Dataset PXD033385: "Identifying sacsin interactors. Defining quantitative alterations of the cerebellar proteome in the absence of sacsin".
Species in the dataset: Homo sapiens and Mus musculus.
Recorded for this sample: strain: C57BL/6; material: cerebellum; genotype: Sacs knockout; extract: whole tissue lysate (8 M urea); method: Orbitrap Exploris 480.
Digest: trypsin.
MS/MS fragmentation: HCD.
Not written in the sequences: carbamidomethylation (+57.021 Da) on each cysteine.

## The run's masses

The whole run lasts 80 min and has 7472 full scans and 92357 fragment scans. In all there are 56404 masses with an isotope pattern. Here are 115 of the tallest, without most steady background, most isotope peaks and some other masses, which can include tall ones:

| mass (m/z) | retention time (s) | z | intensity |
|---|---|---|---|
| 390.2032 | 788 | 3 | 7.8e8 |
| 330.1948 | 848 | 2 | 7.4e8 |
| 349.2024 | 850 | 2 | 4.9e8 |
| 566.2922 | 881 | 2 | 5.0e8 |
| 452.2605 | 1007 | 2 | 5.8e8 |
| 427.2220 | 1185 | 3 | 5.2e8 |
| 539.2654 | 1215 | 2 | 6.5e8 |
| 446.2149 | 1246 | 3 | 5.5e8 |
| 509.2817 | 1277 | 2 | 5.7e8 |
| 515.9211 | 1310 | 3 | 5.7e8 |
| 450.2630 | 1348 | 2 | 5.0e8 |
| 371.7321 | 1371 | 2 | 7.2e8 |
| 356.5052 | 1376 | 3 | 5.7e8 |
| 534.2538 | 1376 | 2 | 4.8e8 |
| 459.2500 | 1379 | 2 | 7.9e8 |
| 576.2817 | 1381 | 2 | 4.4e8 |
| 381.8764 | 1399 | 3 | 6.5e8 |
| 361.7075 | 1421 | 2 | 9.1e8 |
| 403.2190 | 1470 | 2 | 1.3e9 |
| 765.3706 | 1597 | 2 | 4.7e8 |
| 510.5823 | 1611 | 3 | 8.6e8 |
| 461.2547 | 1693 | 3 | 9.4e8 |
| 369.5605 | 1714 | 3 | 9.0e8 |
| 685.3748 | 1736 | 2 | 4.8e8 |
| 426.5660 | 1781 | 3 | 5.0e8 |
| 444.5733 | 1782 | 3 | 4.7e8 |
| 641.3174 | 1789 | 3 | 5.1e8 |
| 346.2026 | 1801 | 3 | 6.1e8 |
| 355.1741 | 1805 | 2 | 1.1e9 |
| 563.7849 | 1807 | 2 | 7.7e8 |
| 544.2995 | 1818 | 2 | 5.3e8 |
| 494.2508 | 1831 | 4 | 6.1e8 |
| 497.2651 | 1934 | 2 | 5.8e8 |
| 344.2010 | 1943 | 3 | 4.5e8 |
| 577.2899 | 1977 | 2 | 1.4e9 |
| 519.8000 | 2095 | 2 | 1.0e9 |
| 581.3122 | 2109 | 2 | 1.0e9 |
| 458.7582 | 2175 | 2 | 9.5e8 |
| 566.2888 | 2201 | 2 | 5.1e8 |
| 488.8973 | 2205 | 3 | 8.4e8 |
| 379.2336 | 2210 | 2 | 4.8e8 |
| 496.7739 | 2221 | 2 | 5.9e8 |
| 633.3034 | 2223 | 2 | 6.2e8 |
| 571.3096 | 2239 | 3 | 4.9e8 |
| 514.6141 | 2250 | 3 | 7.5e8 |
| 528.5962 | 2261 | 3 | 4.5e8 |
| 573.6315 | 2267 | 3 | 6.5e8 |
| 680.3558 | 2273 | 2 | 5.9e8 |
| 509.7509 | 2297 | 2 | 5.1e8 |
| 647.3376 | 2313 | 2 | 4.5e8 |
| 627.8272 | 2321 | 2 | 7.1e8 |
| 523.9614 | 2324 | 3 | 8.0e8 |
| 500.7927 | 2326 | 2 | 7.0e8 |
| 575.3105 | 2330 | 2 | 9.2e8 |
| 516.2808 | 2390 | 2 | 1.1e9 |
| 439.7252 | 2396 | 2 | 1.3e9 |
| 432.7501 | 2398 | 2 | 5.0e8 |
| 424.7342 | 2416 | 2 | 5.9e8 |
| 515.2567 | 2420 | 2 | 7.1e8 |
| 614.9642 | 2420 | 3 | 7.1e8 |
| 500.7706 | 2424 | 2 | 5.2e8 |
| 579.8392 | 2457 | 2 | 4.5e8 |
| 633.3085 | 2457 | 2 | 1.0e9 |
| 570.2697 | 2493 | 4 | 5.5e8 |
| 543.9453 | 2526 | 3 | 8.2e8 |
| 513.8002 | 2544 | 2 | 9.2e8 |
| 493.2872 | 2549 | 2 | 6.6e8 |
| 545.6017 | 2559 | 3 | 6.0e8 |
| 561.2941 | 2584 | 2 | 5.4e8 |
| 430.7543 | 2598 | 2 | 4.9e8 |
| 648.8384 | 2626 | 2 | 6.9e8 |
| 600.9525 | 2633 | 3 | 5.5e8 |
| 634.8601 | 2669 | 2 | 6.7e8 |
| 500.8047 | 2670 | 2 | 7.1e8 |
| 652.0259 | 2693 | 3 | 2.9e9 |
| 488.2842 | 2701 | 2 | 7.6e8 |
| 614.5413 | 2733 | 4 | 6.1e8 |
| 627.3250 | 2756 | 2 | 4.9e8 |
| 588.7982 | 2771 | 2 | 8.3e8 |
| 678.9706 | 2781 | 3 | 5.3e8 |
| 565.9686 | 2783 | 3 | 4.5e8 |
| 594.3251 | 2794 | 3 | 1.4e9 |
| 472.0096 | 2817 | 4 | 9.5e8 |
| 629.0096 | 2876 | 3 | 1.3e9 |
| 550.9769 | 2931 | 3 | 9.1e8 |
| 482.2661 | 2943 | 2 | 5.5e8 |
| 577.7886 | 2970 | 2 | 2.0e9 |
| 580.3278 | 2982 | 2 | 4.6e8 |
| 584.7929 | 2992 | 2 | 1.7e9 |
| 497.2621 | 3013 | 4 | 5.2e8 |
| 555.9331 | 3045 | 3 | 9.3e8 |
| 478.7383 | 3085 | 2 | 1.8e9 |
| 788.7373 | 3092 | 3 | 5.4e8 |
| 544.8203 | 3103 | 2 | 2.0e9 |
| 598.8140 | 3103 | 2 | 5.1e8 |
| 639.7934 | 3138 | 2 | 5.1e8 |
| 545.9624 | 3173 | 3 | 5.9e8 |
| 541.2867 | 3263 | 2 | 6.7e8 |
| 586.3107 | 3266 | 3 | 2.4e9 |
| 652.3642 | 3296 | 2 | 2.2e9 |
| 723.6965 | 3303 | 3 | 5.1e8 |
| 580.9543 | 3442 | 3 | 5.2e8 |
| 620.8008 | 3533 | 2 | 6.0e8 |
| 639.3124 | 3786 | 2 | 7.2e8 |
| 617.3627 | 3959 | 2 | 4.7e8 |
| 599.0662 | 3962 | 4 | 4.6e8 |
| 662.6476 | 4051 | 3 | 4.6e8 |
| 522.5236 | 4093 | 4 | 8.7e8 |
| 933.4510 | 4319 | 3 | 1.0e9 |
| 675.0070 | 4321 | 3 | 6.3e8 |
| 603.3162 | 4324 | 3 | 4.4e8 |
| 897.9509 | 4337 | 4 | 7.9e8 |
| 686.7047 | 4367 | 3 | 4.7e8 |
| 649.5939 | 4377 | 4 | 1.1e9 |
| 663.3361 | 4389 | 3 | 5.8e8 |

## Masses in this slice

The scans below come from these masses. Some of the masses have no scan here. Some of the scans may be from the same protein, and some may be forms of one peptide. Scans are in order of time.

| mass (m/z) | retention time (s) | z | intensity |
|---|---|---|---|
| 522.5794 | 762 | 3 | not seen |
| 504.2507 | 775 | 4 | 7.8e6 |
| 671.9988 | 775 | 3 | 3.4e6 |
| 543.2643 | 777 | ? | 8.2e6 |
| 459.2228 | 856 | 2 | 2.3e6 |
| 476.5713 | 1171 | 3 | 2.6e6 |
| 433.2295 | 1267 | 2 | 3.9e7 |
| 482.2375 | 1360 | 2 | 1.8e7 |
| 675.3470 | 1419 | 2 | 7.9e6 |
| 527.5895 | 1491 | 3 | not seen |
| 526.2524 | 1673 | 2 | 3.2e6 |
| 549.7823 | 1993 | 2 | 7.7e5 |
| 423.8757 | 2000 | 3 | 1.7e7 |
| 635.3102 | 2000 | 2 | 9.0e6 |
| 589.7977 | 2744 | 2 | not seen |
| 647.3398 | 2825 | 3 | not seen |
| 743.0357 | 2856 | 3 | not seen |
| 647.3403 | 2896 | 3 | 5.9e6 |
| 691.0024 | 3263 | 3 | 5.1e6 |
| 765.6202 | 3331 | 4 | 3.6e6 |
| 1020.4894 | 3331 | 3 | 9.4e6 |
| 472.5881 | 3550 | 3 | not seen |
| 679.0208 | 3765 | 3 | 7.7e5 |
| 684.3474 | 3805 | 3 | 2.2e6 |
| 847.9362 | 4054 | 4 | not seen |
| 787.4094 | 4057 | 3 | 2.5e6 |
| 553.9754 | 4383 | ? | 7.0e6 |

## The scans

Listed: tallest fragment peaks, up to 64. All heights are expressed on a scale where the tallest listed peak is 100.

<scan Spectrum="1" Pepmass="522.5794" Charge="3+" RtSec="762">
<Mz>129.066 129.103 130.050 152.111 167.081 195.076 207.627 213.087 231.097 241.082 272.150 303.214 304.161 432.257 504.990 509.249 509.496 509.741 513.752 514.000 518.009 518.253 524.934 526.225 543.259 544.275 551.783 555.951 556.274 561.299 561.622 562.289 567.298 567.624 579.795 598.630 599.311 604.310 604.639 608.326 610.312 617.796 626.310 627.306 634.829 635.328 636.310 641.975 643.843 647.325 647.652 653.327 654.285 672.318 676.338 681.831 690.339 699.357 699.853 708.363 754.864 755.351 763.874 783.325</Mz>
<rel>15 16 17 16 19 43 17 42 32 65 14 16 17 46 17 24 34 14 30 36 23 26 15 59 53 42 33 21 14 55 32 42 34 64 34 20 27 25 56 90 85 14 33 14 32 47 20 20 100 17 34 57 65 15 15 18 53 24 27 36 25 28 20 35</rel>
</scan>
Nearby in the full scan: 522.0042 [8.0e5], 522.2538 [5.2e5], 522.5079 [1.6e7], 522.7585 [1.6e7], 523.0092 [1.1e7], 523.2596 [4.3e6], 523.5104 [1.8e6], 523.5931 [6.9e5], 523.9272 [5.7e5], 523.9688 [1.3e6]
First choice: QNEAYNREEERK - 0.90
Fragment annotation: 561.299 [y4], 690.339 [y5], 432.257 [y3], 544.275 [y4-NH3], 207.627 [y3-H2O(2+)], 129.103 [y1-H2O], 152.111 [y2(2+)], 303.214 [y2], 272.150 [y4-H2O(2+)]

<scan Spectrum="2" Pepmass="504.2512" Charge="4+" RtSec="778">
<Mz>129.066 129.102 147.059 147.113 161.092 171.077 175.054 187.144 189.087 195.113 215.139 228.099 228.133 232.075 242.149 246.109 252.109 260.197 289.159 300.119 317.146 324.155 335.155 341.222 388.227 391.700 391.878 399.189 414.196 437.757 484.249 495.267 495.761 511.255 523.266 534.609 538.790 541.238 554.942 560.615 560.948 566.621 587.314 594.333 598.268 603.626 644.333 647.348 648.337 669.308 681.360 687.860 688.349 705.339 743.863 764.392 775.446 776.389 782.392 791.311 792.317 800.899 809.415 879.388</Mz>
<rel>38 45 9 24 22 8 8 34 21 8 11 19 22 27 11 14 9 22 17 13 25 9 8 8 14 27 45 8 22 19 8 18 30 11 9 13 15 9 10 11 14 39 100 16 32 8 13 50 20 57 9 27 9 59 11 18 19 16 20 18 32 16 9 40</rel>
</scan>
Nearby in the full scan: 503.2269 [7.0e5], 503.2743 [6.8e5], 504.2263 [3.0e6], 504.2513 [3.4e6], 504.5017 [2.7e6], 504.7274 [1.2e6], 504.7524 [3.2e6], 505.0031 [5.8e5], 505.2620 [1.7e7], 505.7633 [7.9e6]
First choice: TSGAPPESNPSDVKGEGTRK - 0.99
Fragment annotation: 587.314 [y11(2+)], 647.348 [y6], 391.878 [y11(3+)], 129.102 [y1-H2O], 566.621 [y16(3+)], 129.066 [int(GA)], 687.860 [y13(2+)], 317.146 [b4], 147.113 [y1], 414.196 [b5], 161.092 [a2], 189.087 [b2], 437.757 [y8(2+)], 775.446 [y7], 228.099 [b3-H2O], 495.267 [y9(2+)], 800.899 [y15(2+)], 538.790 [y10(2+)], 246.109 [b3], 388.227 [y7(2+)], 644.333 [y12(2+)], 300.119 [int(PSD)], 511.255 [b6], 743.863 [y14-NH3(2+)], 324.155 [int(PPE)], 399.189 [int(PSDV)], 195.113 [int(PP)], 171.077 [b2-H2O]

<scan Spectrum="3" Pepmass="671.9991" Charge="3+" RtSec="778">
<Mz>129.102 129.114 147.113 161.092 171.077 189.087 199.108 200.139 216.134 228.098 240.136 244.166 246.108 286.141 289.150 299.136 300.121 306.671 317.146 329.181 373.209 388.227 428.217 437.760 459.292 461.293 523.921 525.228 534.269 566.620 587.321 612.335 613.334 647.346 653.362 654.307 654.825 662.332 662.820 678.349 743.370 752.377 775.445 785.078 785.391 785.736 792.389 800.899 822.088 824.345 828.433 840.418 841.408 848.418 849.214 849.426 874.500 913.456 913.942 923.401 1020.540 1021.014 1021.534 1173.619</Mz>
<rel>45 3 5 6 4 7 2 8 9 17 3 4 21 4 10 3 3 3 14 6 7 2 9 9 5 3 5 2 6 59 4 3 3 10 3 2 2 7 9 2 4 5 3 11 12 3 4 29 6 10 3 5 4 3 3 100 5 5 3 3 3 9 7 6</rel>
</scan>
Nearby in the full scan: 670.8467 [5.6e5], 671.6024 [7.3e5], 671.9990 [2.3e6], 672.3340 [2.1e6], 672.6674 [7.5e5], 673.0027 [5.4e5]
Same neutral mass as scan 2, in a different charge state and at about the same time. Shared peaks include that scan's b4, y1, y6, y7, y7(2+), y8(2+), y11(2+) and y15(2+).
First choice: TSGAPPESNPSDVKGEGTRK - 0.99
Fragment annotation: 849.426 [y16(2+)], 129.102 [y1-H2O], 800.899 [y15(2+)], 246.108 [b3], 228.098 [b3-H2O], 317.146 [b4], 647.346 [y6], 824.345 [b9-NH3], 289.150 [a4], 437.760 [y8(2+)], 189.087 [b2], 161.092 [a2], 1173.619 [y11], 840.418 [y16-H2O(2+)], 913.456 [y18(2+)], 752.377 [y14(2+)], 874.500 [y8], 147.113 [y1], 792.389 [y15-NH3(2+)], 171.077 [b2-H2O], 587.321 [y11(2+)], 743.370 [y14-H2O(2+)], 299.136 [b4-H2O], 775.445 [y7], 129.114 [Imm-R], 300.121 [int(PSD)], 525.228 [int(PPESN)], 388.227 [y7(2+)]

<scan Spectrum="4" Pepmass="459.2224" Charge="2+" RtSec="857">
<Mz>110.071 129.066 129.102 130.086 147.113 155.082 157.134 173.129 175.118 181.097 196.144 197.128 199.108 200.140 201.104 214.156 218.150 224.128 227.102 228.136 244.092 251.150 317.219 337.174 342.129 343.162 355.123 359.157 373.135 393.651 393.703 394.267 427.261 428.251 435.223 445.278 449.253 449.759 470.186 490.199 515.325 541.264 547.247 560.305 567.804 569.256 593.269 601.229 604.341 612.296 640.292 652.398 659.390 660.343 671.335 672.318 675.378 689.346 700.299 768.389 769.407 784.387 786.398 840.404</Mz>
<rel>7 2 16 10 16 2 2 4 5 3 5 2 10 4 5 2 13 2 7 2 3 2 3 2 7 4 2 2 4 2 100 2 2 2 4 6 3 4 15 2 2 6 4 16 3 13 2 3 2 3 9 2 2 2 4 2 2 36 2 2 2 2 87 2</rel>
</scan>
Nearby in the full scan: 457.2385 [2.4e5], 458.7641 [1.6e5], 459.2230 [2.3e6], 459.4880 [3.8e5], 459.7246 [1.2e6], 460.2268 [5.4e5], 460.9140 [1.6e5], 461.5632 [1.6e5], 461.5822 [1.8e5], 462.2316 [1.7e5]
First choice: MPEDQVAK - 0.99
Fragment annotation: 393.703 [y7(2+)], 786.398 [y7], 689.346 [y6], 147.113 [y1], 129.102 [y1-H2O], 560.305 [y5], 470.186 [int(PEDQ)], 569.256 [int(PEDQV)], 218.150 [y2], 130.086 [y1-NH3], 199.108 [int(PE-CO)], 640.292 [int(PEDQVA)], 227.102 [int(PE)], 342.129 [int(PED)], 445.278 [y4], 201.104 [a2], 200.140 [y2-H2O], 373.135 [int(EDQ)], 671.335 [y6-H2O], 343.162 [int(DQV)], 244.092 [int(DQ)], 317.219 [y3], 601.229 [b5], 355.123 [int(EDQ-H2O)], 428.251 [y4-NH3], 672.318 [y6-NH3], 228.136 [int(QV)], 768.389 [y7-H2O], 700.299 [b6]

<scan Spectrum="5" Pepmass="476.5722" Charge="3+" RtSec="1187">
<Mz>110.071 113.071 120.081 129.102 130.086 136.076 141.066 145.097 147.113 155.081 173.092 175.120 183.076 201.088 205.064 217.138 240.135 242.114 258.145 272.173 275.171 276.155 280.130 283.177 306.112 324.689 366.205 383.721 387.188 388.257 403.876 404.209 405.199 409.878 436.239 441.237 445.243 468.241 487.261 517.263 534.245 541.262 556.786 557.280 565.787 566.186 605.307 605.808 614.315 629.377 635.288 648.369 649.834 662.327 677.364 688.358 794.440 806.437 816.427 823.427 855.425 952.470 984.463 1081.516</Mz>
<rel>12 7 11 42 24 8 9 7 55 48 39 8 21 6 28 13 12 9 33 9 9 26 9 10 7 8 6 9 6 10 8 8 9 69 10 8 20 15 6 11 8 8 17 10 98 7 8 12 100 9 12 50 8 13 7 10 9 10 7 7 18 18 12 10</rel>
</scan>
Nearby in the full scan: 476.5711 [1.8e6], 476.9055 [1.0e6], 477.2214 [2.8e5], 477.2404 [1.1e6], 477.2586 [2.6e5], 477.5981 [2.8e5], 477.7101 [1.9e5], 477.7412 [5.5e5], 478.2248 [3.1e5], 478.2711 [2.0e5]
First choice: EAPPRELTEEEK - 0.99
Fragment annotation: 614.315 [y10(2+)], 565.787 [y9(2+)], 409.878 [y10(3+)], 147.113 [y1], 129.102 [y1-H2O], 173.092 [a2], 258.145 [y2-H2O], 276.155 [y2], 130.086 [y1-NH3], 183.076 [b2-H2O], 556.786 [y9-H2O(2+)], 662.327 [b6-H2O], 635.288 [y5], 605.808 [y10-NH3(2+)], 517.263 [y8(2+)], 557.280 [y9-NH3(2+)], 405.199 [y3], 280.130 [b3-H2O], 534.245 [y4], 649.834 [y11(2+)], 605.307 [y10-H2O(2+)], 387.188 [y3-H2O], 201.088 [b2]

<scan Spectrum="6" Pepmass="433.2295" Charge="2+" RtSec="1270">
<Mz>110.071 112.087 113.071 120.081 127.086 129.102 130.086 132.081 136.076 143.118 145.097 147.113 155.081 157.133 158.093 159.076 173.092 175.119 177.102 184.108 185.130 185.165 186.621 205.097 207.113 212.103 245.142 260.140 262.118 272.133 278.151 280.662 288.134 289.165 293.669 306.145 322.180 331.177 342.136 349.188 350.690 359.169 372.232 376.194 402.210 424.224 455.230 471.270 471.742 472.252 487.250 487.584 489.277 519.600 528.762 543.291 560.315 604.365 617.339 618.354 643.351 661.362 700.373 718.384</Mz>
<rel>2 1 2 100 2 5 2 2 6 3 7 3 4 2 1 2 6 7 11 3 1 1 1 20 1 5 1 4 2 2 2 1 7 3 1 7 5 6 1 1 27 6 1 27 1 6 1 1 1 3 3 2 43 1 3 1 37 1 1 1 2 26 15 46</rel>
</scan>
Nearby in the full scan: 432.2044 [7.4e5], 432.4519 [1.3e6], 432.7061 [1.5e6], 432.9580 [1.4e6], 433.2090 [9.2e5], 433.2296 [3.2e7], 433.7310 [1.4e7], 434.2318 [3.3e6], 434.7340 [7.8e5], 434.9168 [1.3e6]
First choice: FGTALSNR - 0.99
Fragment annotation: 120.081 [Imm-F], 718.384 [y7], 489.277 [y4], 560.315 [y5], 376.194 [y3], 350.690 [y7-H2O(2+)], 661.362 [y6], 205.097 [b2], 700.373 [y7-H2O], 177.102 [a2], 145.097 [int(TA-CO)], 175.119 [y1], 306.145 [b3], 288.134 [b3-H2O], 359.169 [b4-H2O], 173.092 [int(TA)], 424.224 [precursor-H2O(2+)], 322.180 [y6-H2O(2+)], 155.081 [int(TA-H2O)], 472.252 [b5-H2O], 289.165 [y2], 159.076 [int(GT)], 272.133 [y2-NH3], 157.133 [int(AL-CO)], 643.351 [y6-H2O], 278.151 [a3], 185.130 [int(AL)], 543.291 [y5-NH3], 158.093 [y1-NH3], 112.087 [Imm-R-NH3], 245.142 [y4(2+)], 471.270 [y4-H2O], 280.662 [y5(2+)]

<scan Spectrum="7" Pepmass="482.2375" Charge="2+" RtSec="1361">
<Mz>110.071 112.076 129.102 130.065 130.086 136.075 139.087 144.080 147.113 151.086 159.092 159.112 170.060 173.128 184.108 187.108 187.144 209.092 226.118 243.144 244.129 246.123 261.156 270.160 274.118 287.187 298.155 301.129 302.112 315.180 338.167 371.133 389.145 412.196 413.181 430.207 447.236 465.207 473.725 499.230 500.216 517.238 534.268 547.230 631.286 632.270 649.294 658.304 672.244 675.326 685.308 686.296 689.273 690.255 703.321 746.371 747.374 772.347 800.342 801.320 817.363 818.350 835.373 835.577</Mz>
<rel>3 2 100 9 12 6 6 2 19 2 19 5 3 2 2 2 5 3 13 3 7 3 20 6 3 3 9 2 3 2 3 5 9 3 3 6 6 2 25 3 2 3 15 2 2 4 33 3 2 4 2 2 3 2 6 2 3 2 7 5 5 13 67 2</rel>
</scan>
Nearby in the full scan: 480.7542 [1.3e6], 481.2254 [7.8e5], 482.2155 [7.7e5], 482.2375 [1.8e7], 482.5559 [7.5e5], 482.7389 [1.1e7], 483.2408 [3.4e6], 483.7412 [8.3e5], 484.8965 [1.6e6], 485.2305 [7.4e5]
First choice: KWDSWNK - 0.99
Fragment annotation: 129.102 [y1-H2O], 835.373 [y6], 649.294 [y5], 473.725 [precursor-NH3(2+)], 261.156 [y2], 147.113 [y1], 159.092 [Imm-W], 534.268 [y4], 818.350 [y6-NH3], 130.086 [y1-NH3], 298.155 [b2-NH3], 389.145 [int(WDS)], 244.129 [y2-NH3], 800.342 [b6-NH3], 430.207 [b3], 447.236 [y3], 703.321 [b5], 371.133 [int(WDS-H2O)], 817.363 [b6], 675.326 [a5], 632.270 [y5-NH3], 517.238 [b4], 302.112 [int(WD)], 412.196 [b3-H2O], 413.181 [b3-NH3], 274.118 [int(SW)], 287.187 [a2], 499.230 [b4-H2O], 246.123 [int(SW-CO)], 243.144 [y2-H2O], 301.129 [int(WN)], 315.180 [b2], 686.296 [b5-NH3], 500.216 [b4-NH3], 685.308 [b5-H2O], 631.286 [y5-H2O]

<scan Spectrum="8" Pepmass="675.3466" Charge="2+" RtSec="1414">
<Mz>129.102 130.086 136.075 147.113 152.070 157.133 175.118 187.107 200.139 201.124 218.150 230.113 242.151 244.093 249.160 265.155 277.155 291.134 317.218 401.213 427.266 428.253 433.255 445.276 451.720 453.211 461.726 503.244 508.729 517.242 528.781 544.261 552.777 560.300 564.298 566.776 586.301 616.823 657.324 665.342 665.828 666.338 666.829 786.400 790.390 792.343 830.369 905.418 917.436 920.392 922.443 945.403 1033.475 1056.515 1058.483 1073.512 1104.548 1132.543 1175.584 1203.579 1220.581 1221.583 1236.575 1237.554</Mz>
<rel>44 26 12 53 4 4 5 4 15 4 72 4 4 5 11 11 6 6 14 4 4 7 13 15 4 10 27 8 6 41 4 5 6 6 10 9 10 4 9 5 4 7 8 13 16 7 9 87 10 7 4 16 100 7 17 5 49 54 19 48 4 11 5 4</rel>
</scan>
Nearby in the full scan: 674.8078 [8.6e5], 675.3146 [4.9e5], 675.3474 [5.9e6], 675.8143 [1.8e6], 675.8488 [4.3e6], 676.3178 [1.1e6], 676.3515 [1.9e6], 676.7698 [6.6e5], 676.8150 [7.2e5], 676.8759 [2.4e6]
Against scan 4, the neutral mass is about 432.25 Da heavier. Recurring here: that scan's y1, y2, y3, y4, y5 and y7. Moved by the same mass: that scan's b5 to 1033.475 (b8 here), b6 to 1132.543 (b9 here).
First choice: IYRMPEDQVAK - 0.99
Fragment annotation: 1033.475 [b8], 905.418 [b7], 218.150 [y2], 1132.543 [b9], 147.113 [y1], 1104.548 [a9], 1203.579 [b10], 129.102 [y1-H2O], 517.242 [b8(2+)], 130.086 [y1-NH3], 1175.584 [a10], 790.390 [b6], 445.276 [y4], 200.139 [y2-H2O], 317.218 [y3], 786.400 [y7], 433.255 [b3], 136.075 [Imm-Y], 249.160 [a2], 564.298 [b4], 453.211 [b7(2+)], 917.436 [y8], 566.776 [b9(2+)], 666.829 [precursor-NH3(2+)], 428.253 [y4-NH3], 666.338 [precursor-H2O(2+)], 1056.515 [y9-NH3], 508.729 [b8-NH3(2+)], 560.300 [y5], 277.155 [b2], 244.093 [int(DQ)], 201.124 [y2-NH3], 427.266 [y4-H2O]

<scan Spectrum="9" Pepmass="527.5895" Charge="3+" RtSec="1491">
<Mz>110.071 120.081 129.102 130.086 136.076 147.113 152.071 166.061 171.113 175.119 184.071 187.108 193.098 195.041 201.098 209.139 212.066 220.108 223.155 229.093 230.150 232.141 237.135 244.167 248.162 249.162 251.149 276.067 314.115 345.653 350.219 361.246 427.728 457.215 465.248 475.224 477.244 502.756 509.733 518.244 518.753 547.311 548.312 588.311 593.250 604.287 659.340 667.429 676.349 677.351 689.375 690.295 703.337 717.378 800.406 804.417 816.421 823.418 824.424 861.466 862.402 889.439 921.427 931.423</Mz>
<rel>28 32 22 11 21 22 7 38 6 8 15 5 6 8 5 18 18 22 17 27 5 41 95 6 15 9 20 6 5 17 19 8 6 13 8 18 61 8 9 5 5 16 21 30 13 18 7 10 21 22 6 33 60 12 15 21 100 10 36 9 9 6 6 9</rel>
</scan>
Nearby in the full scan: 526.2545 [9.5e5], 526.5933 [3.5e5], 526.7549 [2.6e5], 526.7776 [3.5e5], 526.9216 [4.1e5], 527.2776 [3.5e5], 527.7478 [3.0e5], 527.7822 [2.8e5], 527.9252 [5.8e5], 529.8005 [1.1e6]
First choice: RGNEFLTAPNGSCR isolated at M+2 - 0.70
Fragment annotation: 690.295 [y6], 120.081 [Imm-F], 220.108 [b4-H2O(2+)], 604.287 [b5], 345.653 [y6(2+)], 800.406 [b7-H2O], 593.250 [y5], 457.215 [b4], 717.378 [b6], 175.119 [y1], 889.439 [b8], 689.375 [a6]

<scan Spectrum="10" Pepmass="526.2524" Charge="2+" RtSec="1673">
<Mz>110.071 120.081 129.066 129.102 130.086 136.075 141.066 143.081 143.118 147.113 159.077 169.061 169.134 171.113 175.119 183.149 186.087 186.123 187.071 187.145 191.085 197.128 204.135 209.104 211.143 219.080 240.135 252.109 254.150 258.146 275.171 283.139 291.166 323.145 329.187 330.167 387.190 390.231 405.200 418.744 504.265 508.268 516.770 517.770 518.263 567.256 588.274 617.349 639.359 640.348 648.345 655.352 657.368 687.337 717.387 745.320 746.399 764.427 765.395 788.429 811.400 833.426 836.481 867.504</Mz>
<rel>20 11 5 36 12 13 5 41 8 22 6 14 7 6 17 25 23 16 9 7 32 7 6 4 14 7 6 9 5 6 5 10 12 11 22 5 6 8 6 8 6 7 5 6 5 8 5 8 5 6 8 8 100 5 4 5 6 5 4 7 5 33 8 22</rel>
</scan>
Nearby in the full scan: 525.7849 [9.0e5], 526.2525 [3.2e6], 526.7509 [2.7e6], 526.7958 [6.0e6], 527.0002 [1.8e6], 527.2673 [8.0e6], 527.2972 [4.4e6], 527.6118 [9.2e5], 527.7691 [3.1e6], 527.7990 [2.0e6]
First choice: SMSELVEEK - 0.99
Fragment annotation: 129.102 [y1-H2O], 833.426 [y7], 191.085 [a2], 147.113 [y1], 130.086 [y1-NH3], 617.349 [y5], 219.080 [b2], 746.399 [y6], 504.265 [y4], 258.146 [y2-H2O], 405.200 [y3], 387.190 [y3-H2O]

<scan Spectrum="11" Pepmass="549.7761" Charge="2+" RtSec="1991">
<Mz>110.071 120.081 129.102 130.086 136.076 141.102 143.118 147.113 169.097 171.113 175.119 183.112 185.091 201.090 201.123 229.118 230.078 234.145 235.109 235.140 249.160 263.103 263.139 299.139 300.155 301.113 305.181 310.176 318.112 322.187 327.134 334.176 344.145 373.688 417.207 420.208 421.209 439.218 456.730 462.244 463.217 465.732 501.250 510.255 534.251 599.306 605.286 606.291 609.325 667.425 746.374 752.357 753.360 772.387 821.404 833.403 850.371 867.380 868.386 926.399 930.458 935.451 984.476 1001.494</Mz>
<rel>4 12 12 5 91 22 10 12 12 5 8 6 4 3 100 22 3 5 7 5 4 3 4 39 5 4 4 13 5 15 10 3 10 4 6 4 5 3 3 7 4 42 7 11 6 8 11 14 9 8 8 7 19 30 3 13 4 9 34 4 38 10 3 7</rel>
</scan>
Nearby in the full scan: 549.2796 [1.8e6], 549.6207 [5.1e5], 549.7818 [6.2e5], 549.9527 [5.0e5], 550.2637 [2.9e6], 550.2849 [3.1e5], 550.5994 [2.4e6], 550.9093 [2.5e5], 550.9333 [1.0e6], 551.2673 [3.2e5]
First choice: PAPSFHWTR - 0.99
Fragment annotation: 465.732 [y7(2+)], 930.458 [y7], 141.102 [a2], 833.403 [y6], 120.081 [Imm-F], 169.097 [b2], 175.119 [y1], 746.374 [y5], 599.306 [y4], 462.244 [y3], 1001.494 [y8], 501.250 [y8(2+)], 417.207 [y6(2+)], 300.155 [y4(2+)], 110.071 [Imm-H], 373.688 [y5(2+)], 984.476 [y8-NH3], 456.730 [y7-H2O(2+)]

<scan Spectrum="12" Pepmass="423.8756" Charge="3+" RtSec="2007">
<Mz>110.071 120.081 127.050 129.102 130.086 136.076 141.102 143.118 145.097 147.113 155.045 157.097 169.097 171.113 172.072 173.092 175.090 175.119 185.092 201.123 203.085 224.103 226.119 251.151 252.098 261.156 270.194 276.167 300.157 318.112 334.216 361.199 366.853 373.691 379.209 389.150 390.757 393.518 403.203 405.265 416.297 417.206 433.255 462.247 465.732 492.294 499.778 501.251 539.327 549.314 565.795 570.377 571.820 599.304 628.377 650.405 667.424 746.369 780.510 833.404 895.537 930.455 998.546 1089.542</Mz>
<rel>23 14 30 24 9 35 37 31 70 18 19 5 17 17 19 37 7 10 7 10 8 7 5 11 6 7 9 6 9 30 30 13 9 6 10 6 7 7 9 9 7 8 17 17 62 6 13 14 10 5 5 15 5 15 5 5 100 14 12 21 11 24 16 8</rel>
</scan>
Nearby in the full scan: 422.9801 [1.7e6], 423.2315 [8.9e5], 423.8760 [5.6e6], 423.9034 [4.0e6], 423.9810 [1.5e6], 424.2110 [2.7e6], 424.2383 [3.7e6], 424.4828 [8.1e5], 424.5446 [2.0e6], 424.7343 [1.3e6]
Against scan 11, this peptide measures about 171.07 Da heavier. Recurring here: scan 11's y4(2+), y5, y5(2+), y6, y6(2+), y7, y7(2+) and y8(2+).
First choice: GNPAPSFHWTR - 0.99
Fragment annotation: 465.732 [y7(2+)], 930.455 [y7], 110.071 [Imm-H], 833.404 [y6], 155.045 [b2-NH3], 172.072 [b2], 462.247 [y3], 599.304 [y4], 501.251 [y8(2+)], 120.081 [Imm-F], 746.369 [y5], 175.119 [y1], 366.853 [y9(3+)], 300.157 [y4(2+)], 417.206 [y6(2+)], 252.098 [b3-NH3], 276.167 [y2], 373.691 [y5(2+)]

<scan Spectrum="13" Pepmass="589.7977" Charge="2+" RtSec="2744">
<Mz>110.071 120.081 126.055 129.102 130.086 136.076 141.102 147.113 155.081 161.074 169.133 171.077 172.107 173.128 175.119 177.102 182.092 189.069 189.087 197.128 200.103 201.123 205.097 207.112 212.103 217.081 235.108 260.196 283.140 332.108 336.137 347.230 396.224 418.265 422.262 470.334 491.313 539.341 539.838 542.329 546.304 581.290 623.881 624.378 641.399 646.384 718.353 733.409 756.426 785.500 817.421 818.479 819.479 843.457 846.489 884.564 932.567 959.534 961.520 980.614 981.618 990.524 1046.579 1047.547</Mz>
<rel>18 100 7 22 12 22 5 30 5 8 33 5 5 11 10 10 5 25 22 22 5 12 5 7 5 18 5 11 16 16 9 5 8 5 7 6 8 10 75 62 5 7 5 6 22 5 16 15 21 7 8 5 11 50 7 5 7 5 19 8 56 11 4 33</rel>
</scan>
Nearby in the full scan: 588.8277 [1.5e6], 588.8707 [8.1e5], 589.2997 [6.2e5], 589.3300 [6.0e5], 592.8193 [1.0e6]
First choice: MGFSDVPNAIK - 0.99
Fragment annotation: 120.081 [Imm-F], 542.329 [y5], 843.457 [y8], 1047.547 [y10], 169.133 [int(VP-CO)], 147.113 [y1], 189.069 [b2], 129.102 [y1-H2O], 641.399 [y6], 197.128 [int(VP)], 756.426 [y7], 283.140 [int(PNA)], 130.086 [y1-NH3], 260.196 [y2], 990.524 [y9], 177.102 [int(GF-CO)], 336.137 [b3], 396.224 [int(PNAI)], 161.074 [a2], 207.112 [int(FS-CO)], 205.097 [int(GF)], 212.103 [int(PN)], 235.108 [int(FS)]

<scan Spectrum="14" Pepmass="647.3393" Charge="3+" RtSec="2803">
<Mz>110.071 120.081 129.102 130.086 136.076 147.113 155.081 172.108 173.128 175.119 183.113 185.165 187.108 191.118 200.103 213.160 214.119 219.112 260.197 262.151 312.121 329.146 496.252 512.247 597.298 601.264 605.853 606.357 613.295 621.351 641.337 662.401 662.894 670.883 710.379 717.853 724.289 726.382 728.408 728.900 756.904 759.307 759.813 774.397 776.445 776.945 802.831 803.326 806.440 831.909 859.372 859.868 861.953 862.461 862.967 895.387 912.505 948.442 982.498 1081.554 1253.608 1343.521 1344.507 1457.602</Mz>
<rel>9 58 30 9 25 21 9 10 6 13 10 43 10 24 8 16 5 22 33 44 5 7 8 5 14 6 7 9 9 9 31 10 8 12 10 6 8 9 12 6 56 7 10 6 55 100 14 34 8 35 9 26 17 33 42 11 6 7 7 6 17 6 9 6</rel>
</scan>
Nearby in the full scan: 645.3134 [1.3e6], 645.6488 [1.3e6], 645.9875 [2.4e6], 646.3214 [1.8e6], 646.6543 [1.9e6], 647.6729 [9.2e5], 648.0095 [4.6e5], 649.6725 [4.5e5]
First choice: QAT[Formyl]VGDVNTDRPGLLDLK - 0.35
Fragment annotation: 756.904 [y14(2+)], 862.967 [y16-H2O(2+) 13C2], 831.909 [b16-H2O(2+)], 862.461 [y16-H2O(2+) 13C], 260.197 [y2], 641.337 [precursor-H2O(3+)], 129.102 [y1-H2O], 147.113 [y1], 861.953 [y16-H2O(2+)], 670.883 [y12(2+)], 172.108 [a2], 130.086 [y1-NH3], 621.351 [y11(2+)], 806.440 [y15(2+)], 200.103 [b2], 329.146 [b3], 717.853 [b14-H2O(2+)], 774.397 [b15-H2O(2+)], 312.121 [b3-NH3]

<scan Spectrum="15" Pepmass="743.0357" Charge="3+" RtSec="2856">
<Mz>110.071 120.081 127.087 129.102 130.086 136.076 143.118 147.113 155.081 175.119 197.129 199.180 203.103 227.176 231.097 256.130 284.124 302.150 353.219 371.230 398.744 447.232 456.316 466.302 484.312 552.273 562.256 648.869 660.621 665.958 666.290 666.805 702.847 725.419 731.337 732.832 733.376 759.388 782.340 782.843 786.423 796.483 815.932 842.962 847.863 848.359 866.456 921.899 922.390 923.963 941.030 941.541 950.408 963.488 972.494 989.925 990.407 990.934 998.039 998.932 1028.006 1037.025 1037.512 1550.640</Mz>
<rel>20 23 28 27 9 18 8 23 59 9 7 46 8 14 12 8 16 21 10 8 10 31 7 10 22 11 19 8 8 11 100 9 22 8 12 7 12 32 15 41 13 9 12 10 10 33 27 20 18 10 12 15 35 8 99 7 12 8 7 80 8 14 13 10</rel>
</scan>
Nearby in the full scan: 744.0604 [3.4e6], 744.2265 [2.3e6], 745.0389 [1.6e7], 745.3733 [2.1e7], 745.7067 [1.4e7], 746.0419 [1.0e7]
First choice: GPEPDTIIGYSGEDLPSAPRR - 0.90
Fragment annotation: 972.494 [y18(2+)], 155.081 [b2], 759.388 [y14(2+)], 127.087 [a2], 866.456 [y16(2+)], 702.847 [y13(2+)], 136.076 [Imm-Y], 284.124 [b3], 1037.025 [y19(2+)], 815.932 [y15(2+)], 923.963 [y17(2+)], 398.744 [y7(2+)], 796.483 [y7], 175.119 [y1], 1028.006 [y19-H2O(2+)], 256.130 [a3], 963.488 [y18-H2O(2+)]

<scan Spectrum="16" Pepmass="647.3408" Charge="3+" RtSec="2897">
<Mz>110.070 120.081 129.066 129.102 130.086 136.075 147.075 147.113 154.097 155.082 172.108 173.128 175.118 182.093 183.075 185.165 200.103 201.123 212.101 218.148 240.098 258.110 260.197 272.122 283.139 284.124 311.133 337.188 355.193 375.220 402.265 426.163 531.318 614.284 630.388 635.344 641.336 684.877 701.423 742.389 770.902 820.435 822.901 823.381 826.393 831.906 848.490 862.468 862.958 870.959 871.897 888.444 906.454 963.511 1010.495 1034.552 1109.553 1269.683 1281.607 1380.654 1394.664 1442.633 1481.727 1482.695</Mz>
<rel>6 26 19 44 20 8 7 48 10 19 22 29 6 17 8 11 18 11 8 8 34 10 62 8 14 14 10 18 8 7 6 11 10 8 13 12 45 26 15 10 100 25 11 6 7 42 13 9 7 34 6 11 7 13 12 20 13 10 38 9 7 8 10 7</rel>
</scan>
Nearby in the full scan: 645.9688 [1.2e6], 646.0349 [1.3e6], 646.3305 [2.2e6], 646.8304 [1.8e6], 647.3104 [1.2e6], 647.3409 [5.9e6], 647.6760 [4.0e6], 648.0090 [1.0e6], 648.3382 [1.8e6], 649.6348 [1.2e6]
First choice: QATVGDVNT[Formyl]DRPGLLDLK - 0.80
Fragment annotation: 770.902 [y14(2+)], 260.197 [y2], 147.113 [y1], 641.336 [precursor-H2O(3+)], 129.102 [y1-H2O], 831.906 [b16-H2O(2+)], 870.959 [y16(2+)], 173.128 [int(TV-CO)], 684.877 [y12(2+)], 820.435 [y15(2+)], 172.108 [a2], 130.086 [y1-NH3], 155.082 [int(PG)], 200.103 [b2], 182.093 [b2-H2O], 283.139 [b3-H2O], 284.124 [b3-NH3], 635.344 [y11(2+)], 888.444 [b17-H2O(2+)], 201.123 [int(TV)], 742.389 [y13(2+)], 1269.683 [y11], 183.075 [b2-NH3], 272.122 [int(VGD)], 375.220 [y3]

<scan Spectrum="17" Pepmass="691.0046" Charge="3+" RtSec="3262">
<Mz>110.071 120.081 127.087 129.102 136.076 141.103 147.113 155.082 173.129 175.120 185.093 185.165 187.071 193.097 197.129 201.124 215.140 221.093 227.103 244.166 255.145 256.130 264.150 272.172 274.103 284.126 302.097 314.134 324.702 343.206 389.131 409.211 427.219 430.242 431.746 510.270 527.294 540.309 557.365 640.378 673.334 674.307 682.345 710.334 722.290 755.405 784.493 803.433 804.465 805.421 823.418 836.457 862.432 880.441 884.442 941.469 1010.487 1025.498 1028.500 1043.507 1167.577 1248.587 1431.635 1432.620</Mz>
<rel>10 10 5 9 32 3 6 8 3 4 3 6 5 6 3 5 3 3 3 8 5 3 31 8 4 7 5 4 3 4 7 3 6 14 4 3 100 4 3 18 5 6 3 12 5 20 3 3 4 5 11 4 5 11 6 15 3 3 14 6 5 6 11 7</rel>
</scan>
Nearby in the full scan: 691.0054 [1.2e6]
Relative to scan 15, this peptide measures about 156.09 Da lighter. The peaks in common include that scan's b2, b3 and y1. Moved by the same mass: scan 15's y7 to 640.378 (y6 here).
First choice: GPEPDTIIGYSGEDLPSAPR - 0.99
Fragment annotation: 527.294 [y5], 136.076 [Imm-Y], 264.150 [y5(2+)], 755.405 [y7], 640.378 [y6], 941.469 [y9], 1028.500 [y10], 430.242 [y4], 710.334 [b7], 1431.635 [b14], 880.441 [b9], 823.418 [b8], 155.082 [b2], 272.172 [y2], 284.126 [b3], 389.131 [int(SGED)], 1248.587 [y12], 427.219 [int(PDTI)], 193.097 [int(GY-CO)], 1043.507 [b10], 884.442 [y8], 127.087 [a2], 187.071 [int(GE)], 255.145 [y2-NH3], 302.097 [int(GED)], 862.432 [b9-H2O], 175.120 [y1], 274.103 [int(SGE)], 314.134 [int(PDT)], 343.206 [y3], 221.093 [int(GY)], 227.103 [int(PE)], 215.140 [int(TI)], 510.270 [y5-NH3], 1010.487 [y10-H2O], 682.345 [a7], 1025.498 [b10-H2O], 197.129 [int(TI-H2O)], 256.130 [a3], 185.093 [int(PS)]

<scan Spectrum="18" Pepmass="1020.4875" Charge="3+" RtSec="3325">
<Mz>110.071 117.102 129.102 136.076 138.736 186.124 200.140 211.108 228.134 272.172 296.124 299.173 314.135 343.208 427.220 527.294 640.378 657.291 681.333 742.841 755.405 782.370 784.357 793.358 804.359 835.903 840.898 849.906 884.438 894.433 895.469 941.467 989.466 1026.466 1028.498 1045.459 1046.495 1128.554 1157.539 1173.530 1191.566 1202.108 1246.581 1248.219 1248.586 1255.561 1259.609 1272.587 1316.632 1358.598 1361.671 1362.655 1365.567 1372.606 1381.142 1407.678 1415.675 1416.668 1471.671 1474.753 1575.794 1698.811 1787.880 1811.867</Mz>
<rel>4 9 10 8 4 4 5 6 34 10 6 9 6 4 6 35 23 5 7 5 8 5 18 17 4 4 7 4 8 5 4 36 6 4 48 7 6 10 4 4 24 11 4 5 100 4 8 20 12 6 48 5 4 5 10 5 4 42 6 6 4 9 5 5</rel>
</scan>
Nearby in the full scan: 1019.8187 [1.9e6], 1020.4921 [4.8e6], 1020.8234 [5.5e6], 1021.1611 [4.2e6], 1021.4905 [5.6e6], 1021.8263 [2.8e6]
Against scan 17, this peptide measures about 988.45 Da heavier. The peaks in common include scan 17's y3, y5, y6, y7, y8, y9, y10 and y12. Moved by the same mass: that scan's b3 to 1272.587 (b12 here), b7 to 1698.811 (b16 here), b8 to 1811.867 (b17 here).
First choice: VQAENDFGKGPEPDTIIGYSGEDLPSAPR - 0.99
Fragment annotation: 1248.586 [y12], 1361.671 [y13], 1028.498 [y10], 1416.668 [y27(2+)], 941.467 [y9], 527.294 [y5], 228.134 [b2], 1191.566 [y11], 640.378 [y6], 1272.587 [b12], 784.357 [b15-H2O(2+)], 793.358 [b15(2+)], 1316.632 [y25(2+)], 1202.108 [y23(2+)], 272.172 [y2], 1381.142 [y26(2+)], 1128.554 [y22(2+)], 1698.811 [b16], 299.173 [b3], 755.405 [y7], 884.438 [y8], 1259.609 [y24(2+)], 136.076 [Imm-Y], 840.898 [b16-H2O(2+)], 681.333 [y13(2+)], 1474.753 [y14], 989.466 [b9], 314.135 [int(PDT)], 211.108 [b2-NH3], 1471.671 [y28-H2O(2+)], 427.220 [int(PDTI)], 1046.495 [b10], 296.124 [int(PDT-H2O)], 894.433 [y17(2+)], 1787.880 [y17], 1811.867 [b17], 657.291 [b6], 742.841 [b14(2+)], 1407.678 [y27-H2O(2+)], 200.140 [a2], 1575.794 [y15], 1255.561 [b12-NH3], 849.906 [b16(2+)], 343.208 [y3], 804.359 [b7], 186.124 [int(GK)]

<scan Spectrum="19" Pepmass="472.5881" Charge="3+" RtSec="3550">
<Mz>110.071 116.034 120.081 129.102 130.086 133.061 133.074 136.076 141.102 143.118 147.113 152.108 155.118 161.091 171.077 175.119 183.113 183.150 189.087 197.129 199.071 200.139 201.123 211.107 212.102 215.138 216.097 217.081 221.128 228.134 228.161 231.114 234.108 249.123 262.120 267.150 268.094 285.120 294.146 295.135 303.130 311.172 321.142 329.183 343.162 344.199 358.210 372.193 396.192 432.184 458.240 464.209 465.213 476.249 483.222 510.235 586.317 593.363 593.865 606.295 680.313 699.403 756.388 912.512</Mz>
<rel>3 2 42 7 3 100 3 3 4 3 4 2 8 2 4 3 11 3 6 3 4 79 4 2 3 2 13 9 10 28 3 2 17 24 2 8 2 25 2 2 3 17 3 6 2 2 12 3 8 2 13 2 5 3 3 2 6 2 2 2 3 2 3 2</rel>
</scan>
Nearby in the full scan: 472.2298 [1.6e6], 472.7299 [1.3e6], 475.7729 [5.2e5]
First choice: LGGVEFNIDLPNK - 0.90
Fragment annotation: 200.139 [a3], 120.081 [Imm-F], 228.134 [b3], 358.210 [y3], 129.102 [y1-H2O], 586.317 [y5], 147.113 [y1], 143.118 [a2], 130.086 [y1-NH3], 699.403 [y6], 343.162 [int(NID)]

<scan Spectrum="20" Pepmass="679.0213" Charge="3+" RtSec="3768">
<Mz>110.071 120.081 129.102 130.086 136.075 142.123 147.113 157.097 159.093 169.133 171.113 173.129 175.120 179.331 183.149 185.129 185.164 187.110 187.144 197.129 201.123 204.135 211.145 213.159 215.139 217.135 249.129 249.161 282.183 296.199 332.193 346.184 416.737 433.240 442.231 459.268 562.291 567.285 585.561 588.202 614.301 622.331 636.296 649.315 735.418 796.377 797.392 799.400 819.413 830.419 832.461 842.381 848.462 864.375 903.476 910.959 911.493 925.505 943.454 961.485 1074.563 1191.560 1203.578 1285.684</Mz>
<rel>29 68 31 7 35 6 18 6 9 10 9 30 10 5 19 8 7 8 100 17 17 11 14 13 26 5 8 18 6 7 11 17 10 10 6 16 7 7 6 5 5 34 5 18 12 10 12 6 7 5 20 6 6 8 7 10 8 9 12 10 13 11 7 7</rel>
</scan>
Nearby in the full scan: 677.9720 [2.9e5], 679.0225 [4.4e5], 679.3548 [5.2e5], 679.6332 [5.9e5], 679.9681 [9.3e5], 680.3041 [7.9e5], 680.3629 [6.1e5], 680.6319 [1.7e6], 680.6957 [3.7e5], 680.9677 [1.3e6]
First choice: LTVSW[Oxidation]LKDDEPLYIGNR - 0.70
Fragment annotation: 187.144 [a2], 136.075 [Imm-Y], 622.331 [y5], 173.129 [int(TV-CO)], 215.139 [b2], 832.461 [y7], 183.149 [int(PL-CO)], 197.129 [b2-H2O], 201.123 [int(TV)], 346.184 [y3], 459.268 [y4], 211.145 [int(PL)], 1074.563 [b9], 735.418 [y6], 1191.560 [y10], 175.120 [y1], 416.737 [y7(2+)], 961.485 [y16(2+)], 910.959 [y15(2+)], 159.093 [Imm-W], 171.113 [int(IG)], 187.110 [int(VS)], 1203.578 [b10], 296.199 [b3-H2O]

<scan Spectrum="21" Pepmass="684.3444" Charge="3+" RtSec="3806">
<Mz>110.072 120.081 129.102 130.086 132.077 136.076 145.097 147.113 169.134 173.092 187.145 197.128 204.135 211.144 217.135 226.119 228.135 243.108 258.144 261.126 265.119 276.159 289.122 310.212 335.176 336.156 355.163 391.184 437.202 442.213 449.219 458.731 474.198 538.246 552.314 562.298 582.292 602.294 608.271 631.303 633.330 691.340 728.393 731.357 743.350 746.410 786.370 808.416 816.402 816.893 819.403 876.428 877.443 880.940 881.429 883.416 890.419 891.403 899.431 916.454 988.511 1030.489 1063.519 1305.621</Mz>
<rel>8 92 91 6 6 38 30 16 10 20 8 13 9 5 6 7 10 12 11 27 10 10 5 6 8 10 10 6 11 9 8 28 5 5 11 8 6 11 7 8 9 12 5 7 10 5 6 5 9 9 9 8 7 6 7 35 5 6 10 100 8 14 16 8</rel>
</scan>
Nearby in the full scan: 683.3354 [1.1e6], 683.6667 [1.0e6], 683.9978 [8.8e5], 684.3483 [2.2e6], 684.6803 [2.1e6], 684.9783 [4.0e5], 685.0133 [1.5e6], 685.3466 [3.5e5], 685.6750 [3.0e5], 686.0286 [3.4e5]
First choice: TAYTPVLNQFPQELNMGK - 0.99
Fragment annotation: 916.454 [y8], 120.081 [Imm-F], 129.102 [y1-H2O], 136.076 [Imm-Y], 145.097 [a2], 458.731 [y8(2+)], 173.092 [b2], 147.113 [y1], 1063.519 [y9], 197.128 [int(PV)], 243.108 [int(NQ)], 691.340 [y6], 437.202 [b4], 552.314 [int(PVLNQ)], 899.431 [y8-NH3], 336.156 [b3], 228.135 [int(LN)], 169.134 [int(PV-CO)], 265.119 [int(YT)], 355.163 [int(PQE)], 819.403 [y7], 204.135 [y2], 633.330 [b6], 562.298 [y5], 988.511 [b9], 449.219 [y4], 1305.621 [y11], 335.176 [y3], 226.119 [int(PQ)], 310.212 [int(PVL)], 130.086 [y1-NH3], 582.292 [int(PQELN)], 728.393 [b7-H2O], 746.410 [b7]

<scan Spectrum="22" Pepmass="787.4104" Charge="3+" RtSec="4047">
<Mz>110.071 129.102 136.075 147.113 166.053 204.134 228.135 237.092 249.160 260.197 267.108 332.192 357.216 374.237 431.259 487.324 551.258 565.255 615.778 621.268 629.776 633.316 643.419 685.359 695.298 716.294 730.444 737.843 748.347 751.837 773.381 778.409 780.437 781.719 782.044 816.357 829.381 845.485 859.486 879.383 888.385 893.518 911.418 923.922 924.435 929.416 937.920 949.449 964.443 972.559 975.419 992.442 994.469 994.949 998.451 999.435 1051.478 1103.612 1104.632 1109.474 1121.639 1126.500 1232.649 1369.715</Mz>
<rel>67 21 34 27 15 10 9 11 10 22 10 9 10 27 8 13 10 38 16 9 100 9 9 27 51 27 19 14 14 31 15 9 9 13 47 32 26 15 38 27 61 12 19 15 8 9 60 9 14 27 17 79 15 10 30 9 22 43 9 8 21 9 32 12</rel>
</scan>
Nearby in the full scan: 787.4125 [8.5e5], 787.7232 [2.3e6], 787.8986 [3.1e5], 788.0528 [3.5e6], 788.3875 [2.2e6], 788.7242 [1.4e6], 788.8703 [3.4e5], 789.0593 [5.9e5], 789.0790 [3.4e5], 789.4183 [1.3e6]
First choice: IYPHGLVLLDLQSYDSDVQGK - 0.99
Fragment annotation: 110.071 [Imm-H], 1103.612 [b10-H2O], 136.075 [Imm-Y], 998.451 [y9], 147.113 [y1], 129.102 [y1-H2O], 1121.639 [b10], 911.418 [y8], 748.347 [y7], 781.719 [precursor-NH3(3+)], 893.518 [b8], 249.160 [a2], 204.134 [y2], 1126.500 [y10], 780.437 [b7], 633.316 [y6], 332.192 [y3], 1109.474 [y10-NH3], 431.259 [y4]

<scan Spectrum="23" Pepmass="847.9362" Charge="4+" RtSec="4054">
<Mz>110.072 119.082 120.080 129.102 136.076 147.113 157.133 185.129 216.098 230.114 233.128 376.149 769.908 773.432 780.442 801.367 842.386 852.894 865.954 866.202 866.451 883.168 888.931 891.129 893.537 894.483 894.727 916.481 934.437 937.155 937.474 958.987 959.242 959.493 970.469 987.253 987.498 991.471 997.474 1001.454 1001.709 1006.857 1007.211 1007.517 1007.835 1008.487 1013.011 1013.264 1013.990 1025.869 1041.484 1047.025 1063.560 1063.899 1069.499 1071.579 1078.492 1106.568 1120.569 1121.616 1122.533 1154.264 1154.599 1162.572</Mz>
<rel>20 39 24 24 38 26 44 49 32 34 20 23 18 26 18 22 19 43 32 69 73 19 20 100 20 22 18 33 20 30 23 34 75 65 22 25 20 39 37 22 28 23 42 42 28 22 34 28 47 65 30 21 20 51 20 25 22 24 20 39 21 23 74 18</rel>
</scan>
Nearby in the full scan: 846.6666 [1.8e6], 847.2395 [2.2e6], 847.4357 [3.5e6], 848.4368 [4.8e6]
Compared with scan 22, the neutral mass is about 1028.51 Da heavier. Recurring here: scan 22's b7, b8, b10 and y1.
First choice: IYPHGLVLLDLQSYDSDVQGKQETDSLLNK - 0.60
Fragment annotation: 1013.990 [y18(2+)], 1121.616 [b10], 136.076 [Imm-Y], 147.113 [y1], 129.102 [y1-H2O], 970.469 [y17(2+)], 110.072 [Imm-H], 888.931 [y16(2+)], 1069.499 [y19-NH3(2+)], 893.537 [b8], 780.442 [b7]

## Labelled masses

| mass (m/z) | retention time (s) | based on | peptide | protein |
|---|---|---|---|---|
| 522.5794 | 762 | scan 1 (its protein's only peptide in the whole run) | QNEAYNREEERK | Ripk1 (rests on one peptide) |
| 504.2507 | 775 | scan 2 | TSGAPPESNPSDVKGEGTRK | Nfasc |
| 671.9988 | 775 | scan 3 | TSGAPPESNPSDVKGEGTRK | Nfasc |
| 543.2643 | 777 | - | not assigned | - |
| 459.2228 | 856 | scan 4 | MPEDQVAK | Nfasc |
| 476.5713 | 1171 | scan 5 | EAPPRELTEEEK | Dync1i1 |
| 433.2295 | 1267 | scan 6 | FGTALSNR | Nfasc |
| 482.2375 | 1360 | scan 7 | KWDSWNK | Dbi |
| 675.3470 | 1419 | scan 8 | IYRMPEDQVAK | Nfasc |
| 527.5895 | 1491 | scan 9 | RGNEFLTAPNGSCR isolated at M+2 (uncertain) | Sphkap, if the peptide is right |
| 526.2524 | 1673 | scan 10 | SMSELVEEK | a variant or close relative of Sphkap |
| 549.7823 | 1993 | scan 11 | PAPSFHWTR | Nfasc |
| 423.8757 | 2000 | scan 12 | GNPAPSFHWTR | Nfasc |
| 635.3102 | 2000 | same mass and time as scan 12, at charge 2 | GNPAPSFHWTR | Nfasc |
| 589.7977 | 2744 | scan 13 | MGFSDVPNAIK | Unc13c |
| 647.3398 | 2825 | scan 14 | QAT[Formyl]VGDVNTDRPGLLDLK (only a guess) | Dbi, if the peptide is right |
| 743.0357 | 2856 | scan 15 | GPEPDTIIGYSGEDLPSAPRR | Nfasc |
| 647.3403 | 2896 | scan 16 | QATVGDVNT[Formyl]DRPGLLDLK (uncertain) | Dbi, if the peptide is right |
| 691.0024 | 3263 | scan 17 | GPEPDTIIGYSGEDLPSAPR | Nfasc |
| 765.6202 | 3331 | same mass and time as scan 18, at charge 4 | VQAENDFGKGPEPDTIIGYSGEDLPSAPR | Nfasc |
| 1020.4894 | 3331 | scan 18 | VQAENDFGKGPEPDTIIGYSGEDLPSAPR | Nfasc |
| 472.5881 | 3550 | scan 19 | LGGVEFNIDLPNK | Atox1 |
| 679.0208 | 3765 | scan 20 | LTVSW[Oxidation]LKDDEPLYIGNR (uncertain) | Nfasc, if the peptide is right |
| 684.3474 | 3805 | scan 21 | TAYTPVLNQFPQELNMGK | Unc13c |
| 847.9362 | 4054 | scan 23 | IYPHGLVLLDLQSYDSDVQGKQETDSLLNK (uncertain) | Sms, if the peptide is right |
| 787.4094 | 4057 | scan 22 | IYPHGLVLLDLQSYDSDVQGK | Sms |
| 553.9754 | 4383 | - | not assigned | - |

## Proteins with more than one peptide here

- Scans 2, 3, 4, 6, 8, 11, 12, 15, 17 and 18: 9 peptides of Neurofascin (Nfasc, Q810U3). These scans cover residues 67-77, 124-131, 524-534, 722-741 and 801-830 of its 1240 residues. Scan 20 may belong here too.
- Scans 13 and 21: 2 peptides of Protein unc-13 homolog C (Unc13c, Q8K0T7). These scans cover residues 343-353 and 1604-1621 of its 2210 residues.